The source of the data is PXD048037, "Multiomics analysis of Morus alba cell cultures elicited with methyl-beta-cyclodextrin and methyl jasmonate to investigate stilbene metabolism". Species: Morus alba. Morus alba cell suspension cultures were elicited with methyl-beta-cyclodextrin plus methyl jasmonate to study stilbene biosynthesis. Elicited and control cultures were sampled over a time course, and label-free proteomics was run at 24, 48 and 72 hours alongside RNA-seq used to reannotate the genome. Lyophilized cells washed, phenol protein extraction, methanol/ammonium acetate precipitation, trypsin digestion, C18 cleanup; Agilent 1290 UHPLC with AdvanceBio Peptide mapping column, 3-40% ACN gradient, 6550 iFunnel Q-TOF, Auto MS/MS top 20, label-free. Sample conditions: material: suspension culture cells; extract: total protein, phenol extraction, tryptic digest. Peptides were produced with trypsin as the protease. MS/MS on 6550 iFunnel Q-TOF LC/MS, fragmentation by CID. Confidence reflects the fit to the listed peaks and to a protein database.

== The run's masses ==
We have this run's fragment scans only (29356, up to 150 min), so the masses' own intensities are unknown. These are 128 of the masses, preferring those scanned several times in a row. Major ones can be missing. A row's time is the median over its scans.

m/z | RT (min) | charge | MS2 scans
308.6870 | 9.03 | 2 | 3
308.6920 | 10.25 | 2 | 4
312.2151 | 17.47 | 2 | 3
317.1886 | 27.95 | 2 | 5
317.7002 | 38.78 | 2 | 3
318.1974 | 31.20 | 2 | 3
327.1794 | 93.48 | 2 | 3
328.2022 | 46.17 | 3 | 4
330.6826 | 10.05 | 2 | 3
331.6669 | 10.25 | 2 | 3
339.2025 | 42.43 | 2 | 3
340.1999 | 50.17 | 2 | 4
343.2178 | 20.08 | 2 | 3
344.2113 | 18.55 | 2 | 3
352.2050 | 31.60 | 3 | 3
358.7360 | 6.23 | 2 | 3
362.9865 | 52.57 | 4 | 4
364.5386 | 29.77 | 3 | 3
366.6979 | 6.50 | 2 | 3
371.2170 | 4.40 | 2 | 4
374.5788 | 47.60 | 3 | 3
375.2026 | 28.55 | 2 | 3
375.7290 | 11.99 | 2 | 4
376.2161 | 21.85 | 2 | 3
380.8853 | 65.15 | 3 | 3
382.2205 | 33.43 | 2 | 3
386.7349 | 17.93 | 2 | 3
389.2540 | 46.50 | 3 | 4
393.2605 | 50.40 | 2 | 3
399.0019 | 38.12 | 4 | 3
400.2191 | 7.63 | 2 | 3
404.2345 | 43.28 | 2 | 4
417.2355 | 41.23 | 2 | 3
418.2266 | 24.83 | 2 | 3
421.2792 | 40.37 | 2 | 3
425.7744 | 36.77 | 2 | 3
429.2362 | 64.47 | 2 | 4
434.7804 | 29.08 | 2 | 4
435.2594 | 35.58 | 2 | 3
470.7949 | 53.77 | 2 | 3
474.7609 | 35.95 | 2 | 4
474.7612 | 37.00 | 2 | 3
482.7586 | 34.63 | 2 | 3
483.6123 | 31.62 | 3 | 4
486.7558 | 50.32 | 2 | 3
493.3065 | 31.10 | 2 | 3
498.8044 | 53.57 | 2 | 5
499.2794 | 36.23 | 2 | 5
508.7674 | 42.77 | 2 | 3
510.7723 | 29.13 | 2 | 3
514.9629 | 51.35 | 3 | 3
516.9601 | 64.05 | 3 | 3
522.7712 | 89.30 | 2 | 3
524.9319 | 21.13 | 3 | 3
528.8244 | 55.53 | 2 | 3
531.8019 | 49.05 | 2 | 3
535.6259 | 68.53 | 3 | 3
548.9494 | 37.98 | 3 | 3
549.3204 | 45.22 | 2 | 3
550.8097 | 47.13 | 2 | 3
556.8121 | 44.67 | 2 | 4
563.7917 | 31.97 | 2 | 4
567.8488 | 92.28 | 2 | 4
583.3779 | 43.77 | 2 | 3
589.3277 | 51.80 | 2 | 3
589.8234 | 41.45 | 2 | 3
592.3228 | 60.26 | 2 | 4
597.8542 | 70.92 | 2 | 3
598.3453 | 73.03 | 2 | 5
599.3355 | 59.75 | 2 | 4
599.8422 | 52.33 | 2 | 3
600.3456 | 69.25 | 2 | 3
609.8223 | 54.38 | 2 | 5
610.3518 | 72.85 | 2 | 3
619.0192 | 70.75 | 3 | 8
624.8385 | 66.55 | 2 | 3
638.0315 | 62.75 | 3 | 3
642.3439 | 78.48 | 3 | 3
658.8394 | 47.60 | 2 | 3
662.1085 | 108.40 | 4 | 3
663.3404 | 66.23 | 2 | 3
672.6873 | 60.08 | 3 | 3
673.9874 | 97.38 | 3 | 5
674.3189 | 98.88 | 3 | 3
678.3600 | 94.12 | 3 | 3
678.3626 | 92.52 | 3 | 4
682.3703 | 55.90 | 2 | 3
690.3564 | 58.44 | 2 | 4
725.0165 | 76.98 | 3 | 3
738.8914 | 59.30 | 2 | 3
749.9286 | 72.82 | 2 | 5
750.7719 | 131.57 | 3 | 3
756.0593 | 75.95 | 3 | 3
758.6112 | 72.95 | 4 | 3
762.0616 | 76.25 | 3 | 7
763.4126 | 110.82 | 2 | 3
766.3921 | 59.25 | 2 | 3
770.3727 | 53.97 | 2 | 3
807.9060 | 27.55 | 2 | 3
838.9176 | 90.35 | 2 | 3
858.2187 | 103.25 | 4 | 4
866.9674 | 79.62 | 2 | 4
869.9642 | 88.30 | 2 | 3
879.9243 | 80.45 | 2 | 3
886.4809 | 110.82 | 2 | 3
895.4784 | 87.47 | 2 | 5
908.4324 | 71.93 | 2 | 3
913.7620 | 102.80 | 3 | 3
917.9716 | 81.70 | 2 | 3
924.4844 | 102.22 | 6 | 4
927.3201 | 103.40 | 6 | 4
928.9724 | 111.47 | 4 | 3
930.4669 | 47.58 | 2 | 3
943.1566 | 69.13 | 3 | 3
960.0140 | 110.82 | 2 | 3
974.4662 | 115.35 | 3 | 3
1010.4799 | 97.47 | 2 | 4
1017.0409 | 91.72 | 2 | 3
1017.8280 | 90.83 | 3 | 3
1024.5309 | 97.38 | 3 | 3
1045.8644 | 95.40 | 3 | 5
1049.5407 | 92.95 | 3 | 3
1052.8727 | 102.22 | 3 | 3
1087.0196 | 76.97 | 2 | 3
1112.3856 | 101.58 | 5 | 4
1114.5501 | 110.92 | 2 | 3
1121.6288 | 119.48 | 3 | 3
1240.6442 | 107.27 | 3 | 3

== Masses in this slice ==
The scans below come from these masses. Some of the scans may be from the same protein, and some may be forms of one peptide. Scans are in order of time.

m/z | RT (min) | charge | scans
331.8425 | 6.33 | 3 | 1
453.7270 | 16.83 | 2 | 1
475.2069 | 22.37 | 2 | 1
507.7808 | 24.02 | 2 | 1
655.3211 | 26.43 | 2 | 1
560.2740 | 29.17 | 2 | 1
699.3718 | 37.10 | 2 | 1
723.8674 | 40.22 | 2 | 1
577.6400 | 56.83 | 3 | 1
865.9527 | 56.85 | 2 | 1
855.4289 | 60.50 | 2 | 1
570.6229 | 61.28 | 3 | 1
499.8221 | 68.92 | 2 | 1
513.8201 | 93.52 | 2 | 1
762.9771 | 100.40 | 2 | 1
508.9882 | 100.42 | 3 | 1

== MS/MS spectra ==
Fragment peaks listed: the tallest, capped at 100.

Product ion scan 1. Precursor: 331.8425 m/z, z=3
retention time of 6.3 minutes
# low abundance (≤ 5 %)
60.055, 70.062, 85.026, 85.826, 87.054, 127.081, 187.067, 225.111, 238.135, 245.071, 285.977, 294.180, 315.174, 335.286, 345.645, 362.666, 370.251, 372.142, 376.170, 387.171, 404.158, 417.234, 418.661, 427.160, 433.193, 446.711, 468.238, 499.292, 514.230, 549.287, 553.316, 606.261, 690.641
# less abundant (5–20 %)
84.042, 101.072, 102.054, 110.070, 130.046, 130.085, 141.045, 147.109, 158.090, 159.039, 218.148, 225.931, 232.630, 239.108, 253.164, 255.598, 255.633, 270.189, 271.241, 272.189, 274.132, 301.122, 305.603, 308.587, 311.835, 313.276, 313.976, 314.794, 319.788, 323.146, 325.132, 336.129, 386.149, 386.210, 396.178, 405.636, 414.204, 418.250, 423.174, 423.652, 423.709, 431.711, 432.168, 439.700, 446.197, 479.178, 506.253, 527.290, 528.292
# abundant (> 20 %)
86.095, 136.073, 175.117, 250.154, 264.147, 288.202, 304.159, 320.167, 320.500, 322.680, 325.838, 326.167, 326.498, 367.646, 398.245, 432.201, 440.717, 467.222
Matched peaks:
y(1) +R	175.117
y(2) +E	304.159
y(3) +Y	467.222
y(5)(2+) +QE	362.666
y(6)(2+) +R	440.717
b(2) +IR	270.189
b(3) +Q	398.245
b(4) +E	527.290
b(4)(2+)	264.147
y(1)-NH3	158.090
y(3)-H2O(2+)	225.111
y(6)-H2O(2+)	431.711
y(6)-NH3(2+)	432.201
b(2)-NH3	253.164
b(4)-NH3(2+)	255.633
a(3)	370.251
a(4)	499.292
precursor-H2O(3+)	325.838
precursor-NH3(3+)	326.167
int(RQE)	414.204
imm L/I	86.095
imm E	102.054
imm Y	136.073
Call: IRQEYER
Conf.: secure
Source protein: V-type proton ATPase subunit E (L484_012086, W9RQ18, Morus notabilis)

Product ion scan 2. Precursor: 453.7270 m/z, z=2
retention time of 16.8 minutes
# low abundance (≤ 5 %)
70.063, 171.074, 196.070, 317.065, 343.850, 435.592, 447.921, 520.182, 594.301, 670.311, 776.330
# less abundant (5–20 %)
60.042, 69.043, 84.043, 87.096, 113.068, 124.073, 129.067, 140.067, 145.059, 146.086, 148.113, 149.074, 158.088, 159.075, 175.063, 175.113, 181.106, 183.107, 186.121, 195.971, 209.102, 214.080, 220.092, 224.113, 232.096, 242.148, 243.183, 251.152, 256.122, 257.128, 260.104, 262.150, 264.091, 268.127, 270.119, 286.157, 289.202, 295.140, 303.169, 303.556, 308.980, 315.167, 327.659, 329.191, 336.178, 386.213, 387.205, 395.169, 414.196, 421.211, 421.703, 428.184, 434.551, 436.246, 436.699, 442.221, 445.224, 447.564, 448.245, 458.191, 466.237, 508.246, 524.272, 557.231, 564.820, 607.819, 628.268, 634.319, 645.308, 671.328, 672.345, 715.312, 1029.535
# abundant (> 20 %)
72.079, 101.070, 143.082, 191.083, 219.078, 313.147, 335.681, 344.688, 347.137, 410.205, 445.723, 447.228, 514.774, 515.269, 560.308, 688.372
Matched peaks:
y(2) +SR	262.150
y(4) +NA	447.228
y(5) +L	560.308
y(6) +Q	688.372
y(6)(2+)	344.688
y(7)(2+) +M	410.205
b(2) +SM	219.078
b(3) +Q	347.137
b(6) +LNA	645.308
y(1)-NH3	158.088
y(6)-H2O(2+)	335.681
y(6)-NH3(2+)	336.178
b(5)-NH3	557.231
b(6)-NH3	628.268
b(7)-NH3	715.312
a(2)	191.083
imm Q-NH3	84.043
imm Q	101.070
Call: SMQLNASR
Conf.: probable
Source protein: V-type proton ATPase subunit E (L484_012086, W9RQ18, Morus notabilis)

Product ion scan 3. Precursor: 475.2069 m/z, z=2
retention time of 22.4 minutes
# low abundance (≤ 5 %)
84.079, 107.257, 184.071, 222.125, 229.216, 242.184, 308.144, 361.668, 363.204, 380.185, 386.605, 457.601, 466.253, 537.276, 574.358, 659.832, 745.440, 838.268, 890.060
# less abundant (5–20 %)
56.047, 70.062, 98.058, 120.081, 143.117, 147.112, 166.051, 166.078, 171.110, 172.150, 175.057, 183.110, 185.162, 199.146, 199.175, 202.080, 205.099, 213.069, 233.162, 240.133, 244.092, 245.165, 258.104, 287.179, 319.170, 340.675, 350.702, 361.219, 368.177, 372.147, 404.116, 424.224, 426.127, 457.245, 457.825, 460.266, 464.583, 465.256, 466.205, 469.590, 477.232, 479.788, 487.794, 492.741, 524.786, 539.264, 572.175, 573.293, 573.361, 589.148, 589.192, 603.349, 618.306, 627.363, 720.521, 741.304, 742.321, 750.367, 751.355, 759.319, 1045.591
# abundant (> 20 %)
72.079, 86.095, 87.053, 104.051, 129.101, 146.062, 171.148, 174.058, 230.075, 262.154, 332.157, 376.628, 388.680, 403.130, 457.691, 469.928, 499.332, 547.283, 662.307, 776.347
Matched peaks:
y(2) +SR	262.154
y(3) +V	361.219
y(5) +AD	547.283
y(6) +D	662.307
y(7) +N	776.347
y(7)(2+)	388.680
b(1) +(ac)-M	174.058
b(3) +ND	403.130
b(5) +AD	589.192
y(7)-NH3	759.319
a(1)	146.062
precursor-H2O(2+)	466.205
imm V	72.079
imm M	104.051
Call: (ac)-MNDADVSR
Conf.: probable
Source protein: V-type proton ATPase subunit E (L484_012086, W9RQ18, Morus notabilis)

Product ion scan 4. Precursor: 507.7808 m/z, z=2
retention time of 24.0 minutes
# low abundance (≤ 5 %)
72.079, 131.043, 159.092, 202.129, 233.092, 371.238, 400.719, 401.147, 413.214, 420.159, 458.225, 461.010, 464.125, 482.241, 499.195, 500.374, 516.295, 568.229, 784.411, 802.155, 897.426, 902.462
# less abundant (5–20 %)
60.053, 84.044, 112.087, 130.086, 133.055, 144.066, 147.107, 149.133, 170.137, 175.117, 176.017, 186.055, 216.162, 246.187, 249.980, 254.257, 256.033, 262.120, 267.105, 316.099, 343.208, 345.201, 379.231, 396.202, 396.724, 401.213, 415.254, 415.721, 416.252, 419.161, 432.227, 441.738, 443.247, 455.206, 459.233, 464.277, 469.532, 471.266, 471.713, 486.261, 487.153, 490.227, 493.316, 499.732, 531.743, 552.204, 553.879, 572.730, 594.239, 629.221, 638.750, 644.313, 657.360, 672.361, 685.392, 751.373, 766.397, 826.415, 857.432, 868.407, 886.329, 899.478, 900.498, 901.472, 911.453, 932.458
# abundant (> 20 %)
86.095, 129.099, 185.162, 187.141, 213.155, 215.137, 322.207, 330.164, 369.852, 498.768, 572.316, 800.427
Matched peaks:
y(1) +R	175.117
y(3) +PA	343.208
y(4) +Q	471.266
y(5) +T	572.316
y(6) +I	685.392
y(7) +D	800.427
y(7)(2+)	400.719
y(8) +T	901.472
b(2) +IT	215.137
b(3) +D	330.164
b(4) +I	443.247
b(6) +TQ	672.361
a(2)	187.141
a(4)	415.254
precursor-H2O(2+)	498.768
int(DITQ)	458.225
imm Q-NH3	84.044
imm L/I	86.095
imm R-NH3	112.087
Call: ITDITQPAR
Conf.: secure
Source protein: dihydropyrimidine dehydrogenase (NADP(+)) (L484_019329, W9RAZ6, Morus notabilis)

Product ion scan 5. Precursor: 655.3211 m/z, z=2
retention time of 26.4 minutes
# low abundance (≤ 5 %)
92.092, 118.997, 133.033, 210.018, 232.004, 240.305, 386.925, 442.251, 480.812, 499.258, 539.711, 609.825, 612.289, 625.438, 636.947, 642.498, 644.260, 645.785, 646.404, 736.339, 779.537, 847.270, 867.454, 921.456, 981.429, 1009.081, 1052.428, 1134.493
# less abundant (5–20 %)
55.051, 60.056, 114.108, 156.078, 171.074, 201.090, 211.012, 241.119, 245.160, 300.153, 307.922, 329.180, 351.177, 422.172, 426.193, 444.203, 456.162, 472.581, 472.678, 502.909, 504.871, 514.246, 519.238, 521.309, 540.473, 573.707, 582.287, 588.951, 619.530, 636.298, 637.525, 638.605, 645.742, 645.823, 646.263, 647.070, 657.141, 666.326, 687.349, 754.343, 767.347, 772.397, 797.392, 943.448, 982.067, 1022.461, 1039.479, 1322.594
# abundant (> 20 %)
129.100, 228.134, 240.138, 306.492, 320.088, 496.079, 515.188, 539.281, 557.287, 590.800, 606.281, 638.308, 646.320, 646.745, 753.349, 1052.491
Matched peaks:
y(5)	606.281
y(6) +F	753.349
y(9) +ADL	1052.491
y(10)(2+) +K	590.800
b(3) +EKA	329.180
b(4) +D	444.203
b(5) +L	557.287
y(10)-NH3(2+)	582.287
b(2)-H2O	240.138
b(2)-NH3	241.119
b(4)-H2O	426.193
b(5)-H2O	539.281
precursor-H2O(2+)	646.320
int(ADL)	300.153
Call: EKADLFSESQR
Conf.: probable
Source protein: ATP synthase 24 kDa subunit (L484_005188, W9QC63, Morus notabilis)

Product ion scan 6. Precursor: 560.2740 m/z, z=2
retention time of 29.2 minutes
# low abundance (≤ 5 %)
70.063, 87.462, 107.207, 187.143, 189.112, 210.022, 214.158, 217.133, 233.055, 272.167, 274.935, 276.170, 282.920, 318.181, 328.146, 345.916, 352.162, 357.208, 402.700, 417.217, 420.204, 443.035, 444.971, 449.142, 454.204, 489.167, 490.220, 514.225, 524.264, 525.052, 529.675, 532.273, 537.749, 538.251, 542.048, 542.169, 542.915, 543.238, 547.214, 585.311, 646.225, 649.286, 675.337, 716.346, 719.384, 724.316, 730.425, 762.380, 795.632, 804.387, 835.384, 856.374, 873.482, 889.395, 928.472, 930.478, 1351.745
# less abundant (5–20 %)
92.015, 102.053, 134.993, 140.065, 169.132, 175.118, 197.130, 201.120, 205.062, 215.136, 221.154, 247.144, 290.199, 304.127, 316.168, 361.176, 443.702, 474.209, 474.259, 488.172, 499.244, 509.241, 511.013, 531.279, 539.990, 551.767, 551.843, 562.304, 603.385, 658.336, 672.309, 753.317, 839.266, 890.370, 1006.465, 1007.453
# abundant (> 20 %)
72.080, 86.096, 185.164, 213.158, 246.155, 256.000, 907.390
Matched peaks:
y(1) +R	175.118
y(2) +A	246.155
y(3) +D	361.176
y(4) +L	474.259
y(6) +NS	675.337
y(7) +E	804.387
y(7)(2+)	402.700
y(8) +C	907.390
y(8)(2+)	454.204
y(9) +V	1006.465
b(2) +IV	213.158
b(3) +C	316.168
y(8)-H2O	889.395
y(8)-NH3	890.370
b(8)-H2O	856.374
a(2)	185.164
precursor-NH3(2+)	551.767
int(SL)	201.120
imm V	72.080
imm L/I	86.096
Call: IVCENSLDAR
Conf.: secure
Source protein: V-type proton ATPase subunit E (L484_012086, W9RQ18, Morus notabilis)

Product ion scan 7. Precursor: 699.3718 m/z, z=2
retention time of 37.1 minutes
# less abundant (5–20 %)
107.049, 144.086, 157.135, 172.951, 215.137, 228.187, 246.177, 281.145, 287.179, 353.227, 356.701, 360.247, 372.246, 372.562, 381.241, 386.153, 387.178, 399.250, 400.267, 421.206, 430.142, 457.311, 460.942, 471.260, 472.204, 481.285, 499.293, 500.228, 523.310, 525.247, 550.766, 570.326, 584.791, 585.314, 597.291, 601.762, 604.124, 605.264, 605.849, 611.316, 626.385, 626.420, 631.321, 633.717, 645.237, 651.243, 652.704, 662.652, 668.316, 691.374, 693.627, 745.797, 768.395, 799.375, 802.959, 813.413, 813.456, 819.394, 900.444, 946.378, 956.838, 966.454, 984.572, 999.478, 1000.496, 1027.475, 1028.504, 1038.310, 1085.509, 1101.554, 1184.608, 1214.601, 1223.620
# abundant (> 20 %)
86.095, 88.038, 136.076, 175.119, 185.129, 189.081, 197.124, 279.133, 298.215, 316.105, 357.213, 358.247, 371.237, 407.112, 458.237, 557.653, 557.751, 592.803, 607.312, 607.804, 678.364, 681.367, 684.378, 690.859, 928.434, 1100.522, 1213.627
Matched peaks:
y(1) +R	175.119
y(3) +PV	371.237
y(4) +Q	499.293
y(5) +A	570.326
y(6) +N	684.378
y(7) +E	813.413
y(8) +D	928.434
y(9) +A	999.478
y(10) +T	1100.522
y(10)(2+)	550.766
y(11) +L	1213.627
y(11)(2+)	607.312
b(2) +IA	185.129
b(3) +L	298.215
b(4) +T	399.250
b(6) +AD	585.314
b(12)	1223.620
y(3)-H2O	353.227
y(4)-H2O	481.285
b(4)-H2O	381.241
a(2)	157.135
precursor-NH3(2+)	690.859
int(ALTA)	357.213
imm L/I	86.095
imm D	88.038
Call: IALTADENAQPVR
Conf.: secure
Source protein: Arrestin domain-containing protein A (L484_019429, W9S1P6, Morus notabilis)

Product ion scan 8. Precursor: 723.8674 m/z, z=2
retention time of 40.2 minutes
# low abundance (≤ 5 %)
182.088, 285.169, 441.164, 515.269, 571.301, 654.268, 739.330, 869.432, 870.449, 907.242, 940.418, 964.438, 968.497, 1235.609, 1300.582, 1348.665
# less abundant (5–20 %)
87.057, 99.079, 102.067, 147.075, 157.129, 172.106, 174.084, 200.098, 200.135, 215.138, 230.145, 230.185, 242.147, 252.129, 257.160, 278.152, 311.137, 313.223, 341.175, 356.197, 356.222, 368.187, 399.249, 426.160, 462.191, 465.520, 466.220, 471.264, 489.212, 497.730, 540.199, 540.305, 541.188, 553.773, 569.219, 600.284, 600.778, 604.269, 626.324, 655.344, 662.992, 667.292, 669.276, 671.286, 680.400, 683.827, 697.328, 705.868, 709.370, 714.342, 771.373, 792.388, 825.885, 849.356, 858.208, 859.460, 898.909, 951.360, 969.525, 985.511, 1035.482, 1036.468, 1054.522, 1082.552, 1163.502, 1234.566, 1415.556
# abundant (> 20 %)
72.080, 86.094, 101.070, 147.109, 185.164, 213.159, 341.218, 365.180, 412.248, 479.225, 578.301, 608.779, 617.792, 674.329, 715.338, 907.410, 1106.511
Matched peaks:
y(2) +MK	278.152
y(3) +S	365.180
y(4) +N	479.225
y(5) +V	578.301
y(7) +DV	792.388
y(8) +D	907.410
y(9) +Q	1035.482
y(10) +A	1106.511
y(11) +Q	1234.566
y(11)(2+)	617.792
y(12)(2+) +L	674.329
b(2) +VL	213.159
b(3) +Q	341.218
b(4) +A	412.248
b(5) +Q	540.305
b(6) +D	655.344
b(8) +DV	869.432
b(9) +V	968.497
b(10) +N	1082.552
y(4)-NH3	462.191
y(11)-H2O(2+)	608.779
a(2)	185.164
a(3)	313.223
precursor-NH3(2+)	715.338
int(LQ)	242.147
imm V	72.080
imm L/I	86.094
imm Q	101.070
Call: VLQAQDDVVNSMK
Conf.: secure
Source protein: V-type proton ATPase subunit E (L484_012086, W9RQ18, Morus notabilis)

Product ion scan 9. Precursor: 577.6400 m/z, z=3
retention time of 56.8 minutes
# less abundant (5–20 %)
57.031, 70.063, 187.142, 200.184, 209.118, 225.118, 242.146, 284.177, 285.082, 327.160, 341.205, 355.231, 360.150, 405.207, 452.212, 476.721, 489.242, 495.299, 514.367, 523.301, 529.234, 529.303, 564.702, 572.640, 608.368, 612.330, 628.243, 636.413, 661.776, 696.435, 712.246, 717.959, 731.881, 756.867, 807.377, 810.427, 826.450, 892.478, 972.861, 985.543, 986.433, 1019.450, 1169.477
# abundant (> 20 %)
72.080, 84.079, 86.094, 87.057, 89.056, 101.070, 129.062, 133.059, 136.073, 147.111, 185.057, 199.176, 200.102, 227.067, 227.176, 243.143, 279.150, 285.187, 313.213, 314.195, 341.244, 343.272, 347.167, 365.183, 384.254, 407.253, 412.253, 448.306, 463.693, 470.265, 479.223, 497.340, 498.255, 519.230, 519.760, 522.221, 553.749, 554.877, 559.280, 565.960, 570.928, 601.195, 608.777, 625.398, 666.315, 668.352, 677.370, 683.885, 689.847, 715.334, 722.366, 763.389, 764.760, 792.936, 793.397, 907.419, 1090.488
Compared with scan 8, the neutral mass is about 284.18 Da heavier. Shared peaks include scan 8's y(3), y(4) and y(8). Shifted by that mass: scan 8's b(2) to 497.340 (b(4) here), b(3) to 625.398 (b(5) here), b(4) to 696.435 (b(6) here).
Matched peaks:
y(1) +K	147.111
y(3) +SM	365.183
y(4) +N	479.223
y(6) +VV	677.370
y(8) +DD	907.419
y(10)(2+) +AQ	553.749
b(2) +(carb)-IK	285.187
b(3) +V	384.254
b(4) +L	497.340
b(5) +Q	625.398
b(6) +A	696.435
b(8)(2+) +QD	470.265
y(3)-H2O	347.167
y(11)-H2O(2+)	608.777
y(13)-NH3(2+)	715.334
b(5)-NH3	608.368
int(VLQA)	412.253
imm V	72.080
imm K-NH3	84.079
imm L/I	86.094
imm Q	101.070
Call: (carb)-IKVLQAQDDVVNSMK
Conf.: favoured
Other possibilities: IK(carb)VLQAQDDVVNSMK (outside chance)
Localization is not certain.
Source protein: V-type proton ATPase subunit E (L484_012086, W9RQ18, Morus notabilis)

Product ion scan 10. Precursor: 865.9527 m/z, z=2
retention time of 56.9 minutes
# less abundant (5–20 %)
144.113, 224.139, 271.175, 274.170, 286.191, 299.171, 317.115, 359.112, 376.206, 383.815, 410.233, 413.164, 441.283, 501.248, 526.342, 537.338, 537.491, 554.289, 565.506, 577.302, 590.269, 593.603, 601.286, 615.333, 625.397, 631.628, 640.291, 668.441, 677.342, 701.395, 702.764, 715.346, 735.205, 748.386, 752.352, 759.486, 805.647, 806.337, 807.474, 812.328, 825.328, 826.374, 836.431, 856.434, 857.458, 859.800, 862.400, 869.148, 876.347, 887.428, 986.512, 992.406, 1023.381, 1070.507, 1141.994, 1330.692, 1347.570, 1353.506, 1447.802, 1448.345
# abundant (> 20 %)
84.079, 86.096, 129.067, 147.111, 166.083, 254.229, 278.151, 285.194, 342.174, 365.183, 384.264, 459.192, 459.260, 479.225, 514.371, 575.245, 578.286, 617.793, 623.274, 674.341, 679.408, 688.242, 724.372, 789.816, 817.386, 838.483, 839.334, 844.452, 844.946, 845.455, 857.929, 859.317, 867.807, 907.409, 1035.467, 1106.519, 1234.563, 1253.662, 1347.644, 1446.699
Against scan 8, this peptide measures about 284.17 Da heavier. Shared peaks include scan 8's y(3), y(4), y(8), y(9), y(10), y(11), y(11)(2+) and y(12)(2+). Shifted by that mass: that scan's b(3) to 625.397 (b(5) here).
Matched peaks:
y(1) +K	147.111
y(2) +M	278.151
y(3) +S	365.183
y(4) +N	479.225
y(5) +V	578.286
y(8) +DDV	907.409
y(9) +Q	1035.467
y(10) +A	1106.519
y(11) +Q	1234.563
y(11)(2+)	617.793
y(12) +L	1347.644
y(12)(2+)	674.341
y(13) +V	1446.699
b(2) +IK(carb)	285.194
b(3) +V	384.264
b(5) +LQ	625.397
b(10)(2+)	577.302
y(13)-NH3(2+)	715.346
b(6)-NH3	679.408
b(7)-NH3	807.474
precursor-NH3(2+)	857.458
imm K-NH3	84.079
imm L/I	86.096
Call: IK(carb)VLQAQDDVVNSMK
Conf.: probable
Source protein: V-type proton ATPase subunit E (L484_012086, W9RQ18, Morus notabilis)

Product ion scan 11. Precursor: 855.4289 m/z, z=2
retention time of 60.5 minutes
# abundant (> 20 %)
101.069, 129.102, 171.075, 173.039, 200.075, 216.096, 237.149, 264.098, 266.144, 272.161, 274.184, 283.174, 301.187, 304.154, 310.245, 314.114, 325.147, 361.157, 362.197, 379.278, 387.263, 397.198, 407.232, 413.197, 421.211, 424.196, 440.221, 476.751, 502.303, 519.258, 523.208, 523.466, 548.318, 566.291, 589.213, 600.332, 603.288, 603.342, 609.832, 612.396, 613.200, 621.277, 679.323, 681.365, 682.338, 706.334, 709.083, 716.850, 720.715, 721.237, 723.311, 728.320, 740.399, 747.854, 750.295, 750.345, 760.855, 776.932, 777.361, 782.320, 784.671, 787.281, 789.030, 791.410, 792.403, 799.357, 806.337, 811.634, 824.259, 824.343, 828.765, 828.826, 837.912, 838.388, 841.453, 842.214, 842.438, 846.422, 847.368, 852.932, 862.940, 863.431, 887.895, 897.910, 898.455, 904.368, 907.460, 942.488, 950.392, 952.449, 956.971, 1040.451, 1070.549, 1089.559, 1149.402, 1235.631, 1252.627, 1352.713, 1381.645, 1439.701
Matched peaks:
y(2) +VR	274.184
y(3) +L	387.263
y(4) +D	502.303
y(5) +T	603.342
y(6) +H	740.399
y(7) +T	841.453
y(8) +T	942.488
y(9) +F	1089.559
y(10) +Y	1252.627
y(11) +E	1381.645
y(13)(2+) +SL	791.410
b(3) +GAS	216.096
b(6) +LEY	621.277
y(11)-H2O(2+)	682.338
b(5)-H2O	440.221
b(7)-H2O	750.345
b(9)-H2O	952.449
a(2)	101.069
precursor-H2O(2+)	846.422
int(ASL)	272.161
Call: GASLEYFTTHTDLVR
Conf.: secure
Source protein: dihydropyrimidine dehydrogenase (NADP(+)) (L484_019329, W9RAZ6, Morus notabilis)

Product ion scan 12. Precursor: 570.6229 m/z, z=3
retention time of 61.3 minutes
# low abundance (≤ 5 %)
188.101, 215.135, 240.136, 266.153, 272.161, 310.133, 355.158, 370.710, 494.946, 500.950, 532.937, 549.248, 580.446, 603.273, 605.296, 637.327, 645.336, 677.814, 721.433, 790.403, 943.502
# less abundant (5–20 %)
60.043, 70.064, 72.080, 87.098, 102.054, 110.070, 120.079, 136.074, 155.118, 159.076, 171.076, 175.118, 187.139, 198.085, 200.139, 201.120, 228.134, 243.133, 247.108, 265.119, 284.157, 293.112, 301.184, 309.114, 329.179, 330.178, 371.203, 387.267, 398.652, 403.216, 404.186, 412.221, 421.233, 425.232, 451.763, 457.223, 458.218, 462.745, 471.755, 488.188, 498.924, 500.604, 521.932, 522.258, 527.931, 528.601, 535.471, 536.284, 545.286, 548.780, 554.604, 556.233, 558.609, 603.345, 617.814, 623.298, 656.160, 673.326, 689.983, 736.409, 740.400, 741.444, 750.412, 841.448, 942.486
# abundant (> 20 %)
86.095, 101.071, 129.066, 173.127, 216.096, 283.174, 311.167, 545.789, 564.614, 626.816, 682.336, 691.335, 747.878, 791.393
Same neutral mass as scan 11, in a different charge state. The peaks in common include scan 11's b(3), y(3), y(5), y(6), y(7), y(8) and y(13)(2+).
Matched peaks:
y(1) +R	175.118
y(3) +LV	387.267
y(5) +TD	603.345
y(6) +H	740.400
y(6)(2+)	370.710
y(7) +T	841.448
y(7)(2+)	421.233
y(8) +T	942.486
y(8)(2+)	471.755
y(9)(2+) +F	545.286
y(10)(2+) +Y	626.816
y(11)(2+) +E	691.335
y(12)(2+) +L	747.878
y(12)(3+)	498.924
y(13)(2+) +S	791.393
y(13)(3+)	527.931
b(2) +GA	129.066
b(3) +S	216.096
b(4) +L	329.179
b(5) +E	458.218
y(4)-NH3(2+)	243.133
y(7)-H2O(2+)	412.221
y(8)-H2O(2+)	462.745
y(9)-H2O(2+)	536.284
y(10)-H2O(2+)	617.814
y(11)-H2O(2+)	682.336
b(3)-H2O	198.085
b(4)-H2O	311.167
b(6)-H2O	603.273
a(2)	101.071
a(3)	188.101
a(4)	301.184
precursor-H2O(3+)	564.614
int(AS)	159.076
int(SL-CO)	173.127
int(SL)	201.120
int(EY-CO)	265.119
int(EY)	293.112
imm S	60.043
imm V	72.080
imm L/I	86.095
imm E	102.054
imm H	110.070
imm F	120.079
imm Y	136.074
imm L/I isotope	87.098
Call: GASLEYFTTHTDLVR
Conf.: secure
Source protein: dihydropyrimidine dehydrogenase (NADP(+)) (L484_019329, W9RAZ6, Morus notabilis)

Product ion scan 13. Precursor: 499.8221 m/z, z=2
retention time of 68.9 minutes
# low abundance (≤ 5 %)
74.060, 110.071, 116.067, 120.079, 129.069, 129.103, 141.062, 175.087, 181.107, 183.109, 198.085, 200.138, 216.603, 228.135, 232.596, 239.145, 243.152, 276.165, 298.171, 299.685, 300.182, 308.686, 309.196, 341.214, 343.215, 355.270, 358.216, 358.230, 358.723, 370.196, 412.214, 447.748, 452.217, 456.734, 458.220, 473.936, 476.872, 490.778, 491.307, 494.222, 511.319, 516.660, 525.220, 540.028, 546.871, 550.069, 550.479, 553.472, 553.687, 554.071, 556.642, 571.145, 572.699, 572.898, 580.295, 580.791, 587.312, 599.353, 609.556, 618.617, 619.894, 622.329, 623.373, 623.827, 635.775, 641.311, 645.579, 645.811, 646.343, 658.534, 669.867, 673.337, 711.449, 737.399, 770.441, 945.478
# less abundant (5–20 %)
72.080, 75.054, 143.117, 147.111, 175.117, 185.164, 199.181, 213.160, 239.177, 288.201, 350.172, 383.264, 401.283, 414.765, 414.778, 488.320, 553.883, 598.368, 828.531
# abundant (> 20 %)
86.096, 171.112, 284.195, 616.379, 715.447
Matched peaks:
y(1) +R	175.117
y(2) +L	288.201
y(3) +L	401.283
y(4) +S	488.320
y(5) +Q	616.379
y(6) +V	715.447
y(6)(2+)	358.230
y(7) +I	828.531
y(7)(2+)	414.765
b(2) +GL	171.112
b(3) +I	284.195
b(4) +V	383.264
b(5) +Q	511.319
b(6) +S	598.368
b(7) +L	711.449
y(5)-NH3	599.353
y(5)-H2O(2+)	299.685
y(5)-NH3(2+)	300.182
a(2)	143.117
a(4)	355.270
precursor-NH3(2+)	491.307
int(IV-CO)	185.164
int(VQ-CO)	200.138
int(IV)	213.160
int(VQ)	228.135
int(IVQ)	341.214
imm V	72.080
imm L/I	86.096
Call: GLIVQSLLR
Conf.: secure
Source protein: V-type proton ATPase subunit E (L484_012086, W9RQ18, Morus notabilis)

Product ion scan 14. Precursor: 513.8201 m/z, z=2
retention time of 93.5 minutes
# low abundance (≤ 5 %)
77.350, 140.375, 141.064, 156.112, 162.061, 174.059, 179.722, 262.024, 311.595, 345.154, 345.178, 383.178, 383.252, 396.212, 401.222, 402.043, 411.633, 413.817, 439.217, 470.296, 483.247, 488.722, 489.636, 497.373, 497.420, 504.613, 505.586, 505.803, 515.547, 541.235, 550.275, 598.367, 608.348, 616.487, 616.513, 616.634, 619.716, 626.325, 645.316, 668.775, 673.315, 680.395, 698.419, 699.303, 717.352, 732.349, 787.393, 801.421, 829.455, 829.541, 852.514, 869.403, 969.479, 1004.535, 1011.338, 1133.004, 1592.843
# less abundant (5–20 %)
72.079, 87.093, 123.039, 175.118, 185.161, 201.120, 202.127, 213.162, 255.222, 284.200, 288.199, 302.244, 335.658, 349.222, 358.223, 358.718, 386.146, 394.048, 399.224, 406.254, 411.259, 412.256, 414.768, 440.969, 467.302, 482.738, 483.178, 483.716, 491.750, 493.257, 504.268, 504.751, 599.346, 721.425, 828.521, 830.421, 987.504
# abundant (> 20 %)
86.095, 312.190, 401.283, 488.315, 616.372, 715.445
Compared with scan 13, the neutral mass is about 28.00 Da heavier. The peaks in common include that scan's y(2), y(3), y(4), y(5), y(6), y(6)(2+), y(7) and y(7)(2+). Shifted by that mass: that scan's b(3) to 312.190, b(4) to 411.259.
Matched peaks:
y(1) +R	175.118
y(2) +L	288.199
y(3) +L	401.283
y(4) +S	488.315
y(5) +Q	616.372
y(6) +V	715.445
y(6)(2+)	358.223
y(7) +I	828.521
y(7)(2+)	414.768
b(3) +(fo)-GLI	312.190
b(4) +V	411.259
b(8)	852.514
y(5)-H2O	598.367
y(5)-NH3	599.346
y(6)-NH3	698.419
y(6)-H2O(2+)	349.222
y(7)-NH3(2+)	406.254
b(6)-H2O	608.348
b(7)-H2O	721.425
a(3)	284.200
int(SL)	201.120
imm V	72.079
imm L/I	86.095
Call: (fo)-GLIVQSLLR
Conf.: probable
Source protein: V-type proton ATPase subunit E (L484_012086, W9RQ18, Morus notabilis)

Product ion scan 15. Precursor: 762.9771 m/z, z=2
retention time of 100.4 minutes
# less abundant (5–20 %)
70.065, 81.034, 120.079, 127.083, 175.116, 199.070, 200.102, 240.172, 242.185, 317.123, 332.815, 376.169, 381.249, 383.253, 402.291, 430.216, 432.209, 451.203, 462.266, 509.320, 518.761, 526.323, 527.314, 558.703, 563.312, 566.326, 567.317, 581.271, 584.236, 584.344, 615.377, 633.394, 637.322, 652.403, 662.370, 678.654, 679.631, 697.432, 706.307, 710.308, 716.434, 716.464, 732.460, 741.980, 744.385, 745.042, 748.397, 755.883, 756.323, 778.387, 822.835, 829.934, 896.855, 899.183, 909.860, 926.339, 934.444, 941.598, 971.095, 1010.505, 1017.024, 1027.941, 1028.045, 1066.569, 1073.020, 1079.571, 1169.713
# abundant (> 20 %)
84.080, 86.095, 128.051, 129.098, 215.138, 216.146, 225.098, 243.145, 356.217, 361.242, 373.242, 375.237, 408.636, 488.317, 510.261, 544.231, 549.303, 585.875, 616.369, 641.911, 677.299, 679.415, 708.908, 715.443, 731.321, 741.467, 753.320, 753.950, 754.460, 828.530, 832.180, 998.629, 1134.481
Relative to scan 13, this peptide measures about 526.31 Da heavier. Recurring here: that scan's y(1), y(4), y(5), y(6) and y(7). Shifted by that mass: that scan's b(2) to 697.432 (b(6) here).
Matched peaks:
y(1) +R	175.116
y(4) +SLL	488.317
y(5) +Q	616.369
y(6) +V	715.443
y(7) +I	828.530
y(8) +L	941.598
y(9) +G	998.629
y(10) +K(carb)	1169.713
y(11)(2+) +L	641.911
b(3) +ELL	356.217
b(4) +K(carb)	527.314
b(5) +G	584.344
b(6) +L	697.432
y(11)-NH3(2+)	633.394
b(5)-H2O	566.326
b(5)-NH3	567.317
b(6)-H2O	679.415
a(2)	215.138
precursor-NH3(2+)	754.460
imm L/I	86.095
Call: ELLK(carb)GLIVQSLLR
Conf.: probable
Source protein: V-type proton ATPase subunit E (L484_012086, W9RQ18, Morus notabilis)

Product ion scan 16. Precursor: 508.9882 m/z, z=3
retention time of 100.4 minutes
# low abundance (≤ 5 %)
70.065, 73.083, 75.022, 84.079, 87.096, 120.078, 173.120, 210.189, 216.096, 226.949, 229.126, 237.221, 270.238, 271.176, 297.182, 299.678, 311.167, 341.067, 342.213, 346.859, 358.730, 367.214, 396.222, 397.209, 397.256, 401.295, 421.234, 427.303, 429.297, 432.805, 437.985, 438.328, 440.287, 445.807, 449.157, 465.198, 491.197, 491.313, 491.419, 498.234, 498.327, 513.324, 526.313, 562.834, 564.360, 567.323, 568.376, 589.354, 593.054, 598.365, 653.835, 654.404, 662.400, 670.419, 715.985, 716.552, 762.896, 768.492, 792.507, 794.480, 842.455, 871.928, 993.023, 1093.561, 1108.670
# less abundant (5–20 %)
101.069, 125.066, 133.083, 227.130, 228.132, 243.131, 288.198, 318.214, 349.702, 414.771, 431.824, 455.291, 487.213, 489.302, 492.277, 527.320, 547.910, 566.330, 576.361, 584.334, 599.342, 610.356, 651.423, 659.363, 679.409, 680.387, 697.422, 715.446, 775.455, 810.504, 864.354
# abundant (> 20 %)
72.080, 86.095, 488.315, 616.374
Same neutral mass as scan 15, in a different charge state and at about the same time. The peaks in common include that scan's b(4), b(5), b(6), y(4), y(5) and y(6).
Matched peaks:
y(2) +LR	288.198
y(4) +SL	488.315
y(5) +Q	616.374
y(6) +V	715.446
y(7)(2+) +I	414.771
b(2) +EL	243.131
b(4) +LK(carb)	527.320
b(5) +G	584.334
b(6) +L	697.422
b(7) +I	810.504
b(8)(2+) +V	455.291
b(10)(2+) +QS	562.834
y(2)-NH3	271.176
y(5)-H2O	598.365
y(5)-NH3	599.342
y(9)-NH3(2+)	491.313
y(10)-H2O(2+)	576.361
b(5)-H2O	566.330
b(5)-NH3	567.323
b(6)-H2O	679.409
b(6)-NH3	680.387
b(7)-H2O	792.507
int(QS)	216.096
int(VQ)	228.132
int(K(carb)G)	229.126
int(LK(carb)G)	342.213
imm V	72.080
imm L/I	86.095
imm Q	101.069
imm V isotope	73.083
Call: ELLK(carb)GLIVQSLLR
Conf.: uncertain
Other possibilities: (carb)-ELLKGLIVQSLLR (outside chance)
Localization is not certain.
Source protein: V-type proton ATPase subunit E (L484_012086, W9RQ18, Morus notabilis), if the peptide is right

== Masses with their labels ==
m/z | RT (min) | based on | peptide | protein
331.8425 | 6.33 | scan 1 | IRQEYER | V-type proton ATPase subunit E (W9RQ18)
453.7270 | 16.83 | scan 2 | SMQLNASR | V-type proton ATPase subunit E (W9RQ18)
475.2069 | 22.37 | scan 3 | (ac)-MNDADVSR | V-type proton ATPase subunit E (W9RQ18)
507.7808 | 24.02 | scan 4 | ITDITQPAR | dihydropyrimidine dehydrogenase (NADP(+)) (W9RAZ6)
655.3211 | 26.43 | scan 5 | EKADLFSESQR | ATP synthase 24 kDa subunit (W9QC63)
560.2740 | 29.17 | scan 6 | IVCENSLDAR | V-type proton ATPase subunit E (W9RQ18)
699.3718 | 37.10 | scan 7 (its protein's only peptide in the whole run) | IALTADENAQPVR | Arrestin domain-containing protein A (W9S1P6) (rests on one peptide)
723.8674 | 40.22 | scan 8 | VLQAQDDVVNSMK | V-type proton ATPase subunit E (W9RQ18)
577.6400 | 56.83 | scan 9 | (carb)-IKVLQAQDDVVNSMK (site uncertain) | V-type proton ATPase subunit E (W9RQ18)
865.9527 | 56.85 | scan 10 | IK(carb)VLQAQDDVVNSMK | V-type proton ATPase subunit E (W9RQ18)
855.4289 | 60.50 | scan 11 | GASLEYFTTHTDLVR | dihydropyrimidine dehydrogenase (NADP(+)) (W9RAZ6)
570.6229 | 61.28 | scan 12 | GASLEYFTTHTDLVR | dihydropyrimidine dehydrogenase (NADP(+)) (W9RAZ6)
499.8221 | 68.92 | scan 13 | GLIVQSLLR | V-type proton ATPase subunit E (W9RQ18)
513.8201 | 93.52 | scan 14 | (fo)-GLIVQSLLR | V-type proton ATPase subunit E (W9RQ18)
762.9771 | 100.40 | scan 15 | ELLK(carb)GLIVQSLLR | V-type proton ATPase subunit E (W9RQ18)
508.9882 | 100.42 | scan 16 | ELLK(carb)GLIVQSLLR (uncertain) | V-type proton ATPase subunit E (W9RQ18), if the peptide is right

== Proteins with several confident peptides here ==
- Scans 1, 2, 3, 6, 8, 9, 10, 13, 14 and 15: 8 peptides of V-type proton ATPase subunit E (L484_012086, W9RQ18, Morus notabilis). These scans cover residues 1-8, 51-57, 71-93, 112-124 and 198-207 of its 230 residues. Scan 16 may belong here too.
- Scans 4, 11 and 12: 2 peptides of dihydropyrimidine dehydrogenase (NADP(+)) (L484_019329, W9RAZ6, Morus notabilis). These scans cover residues 230-238 and 372-386 of its 423 residues.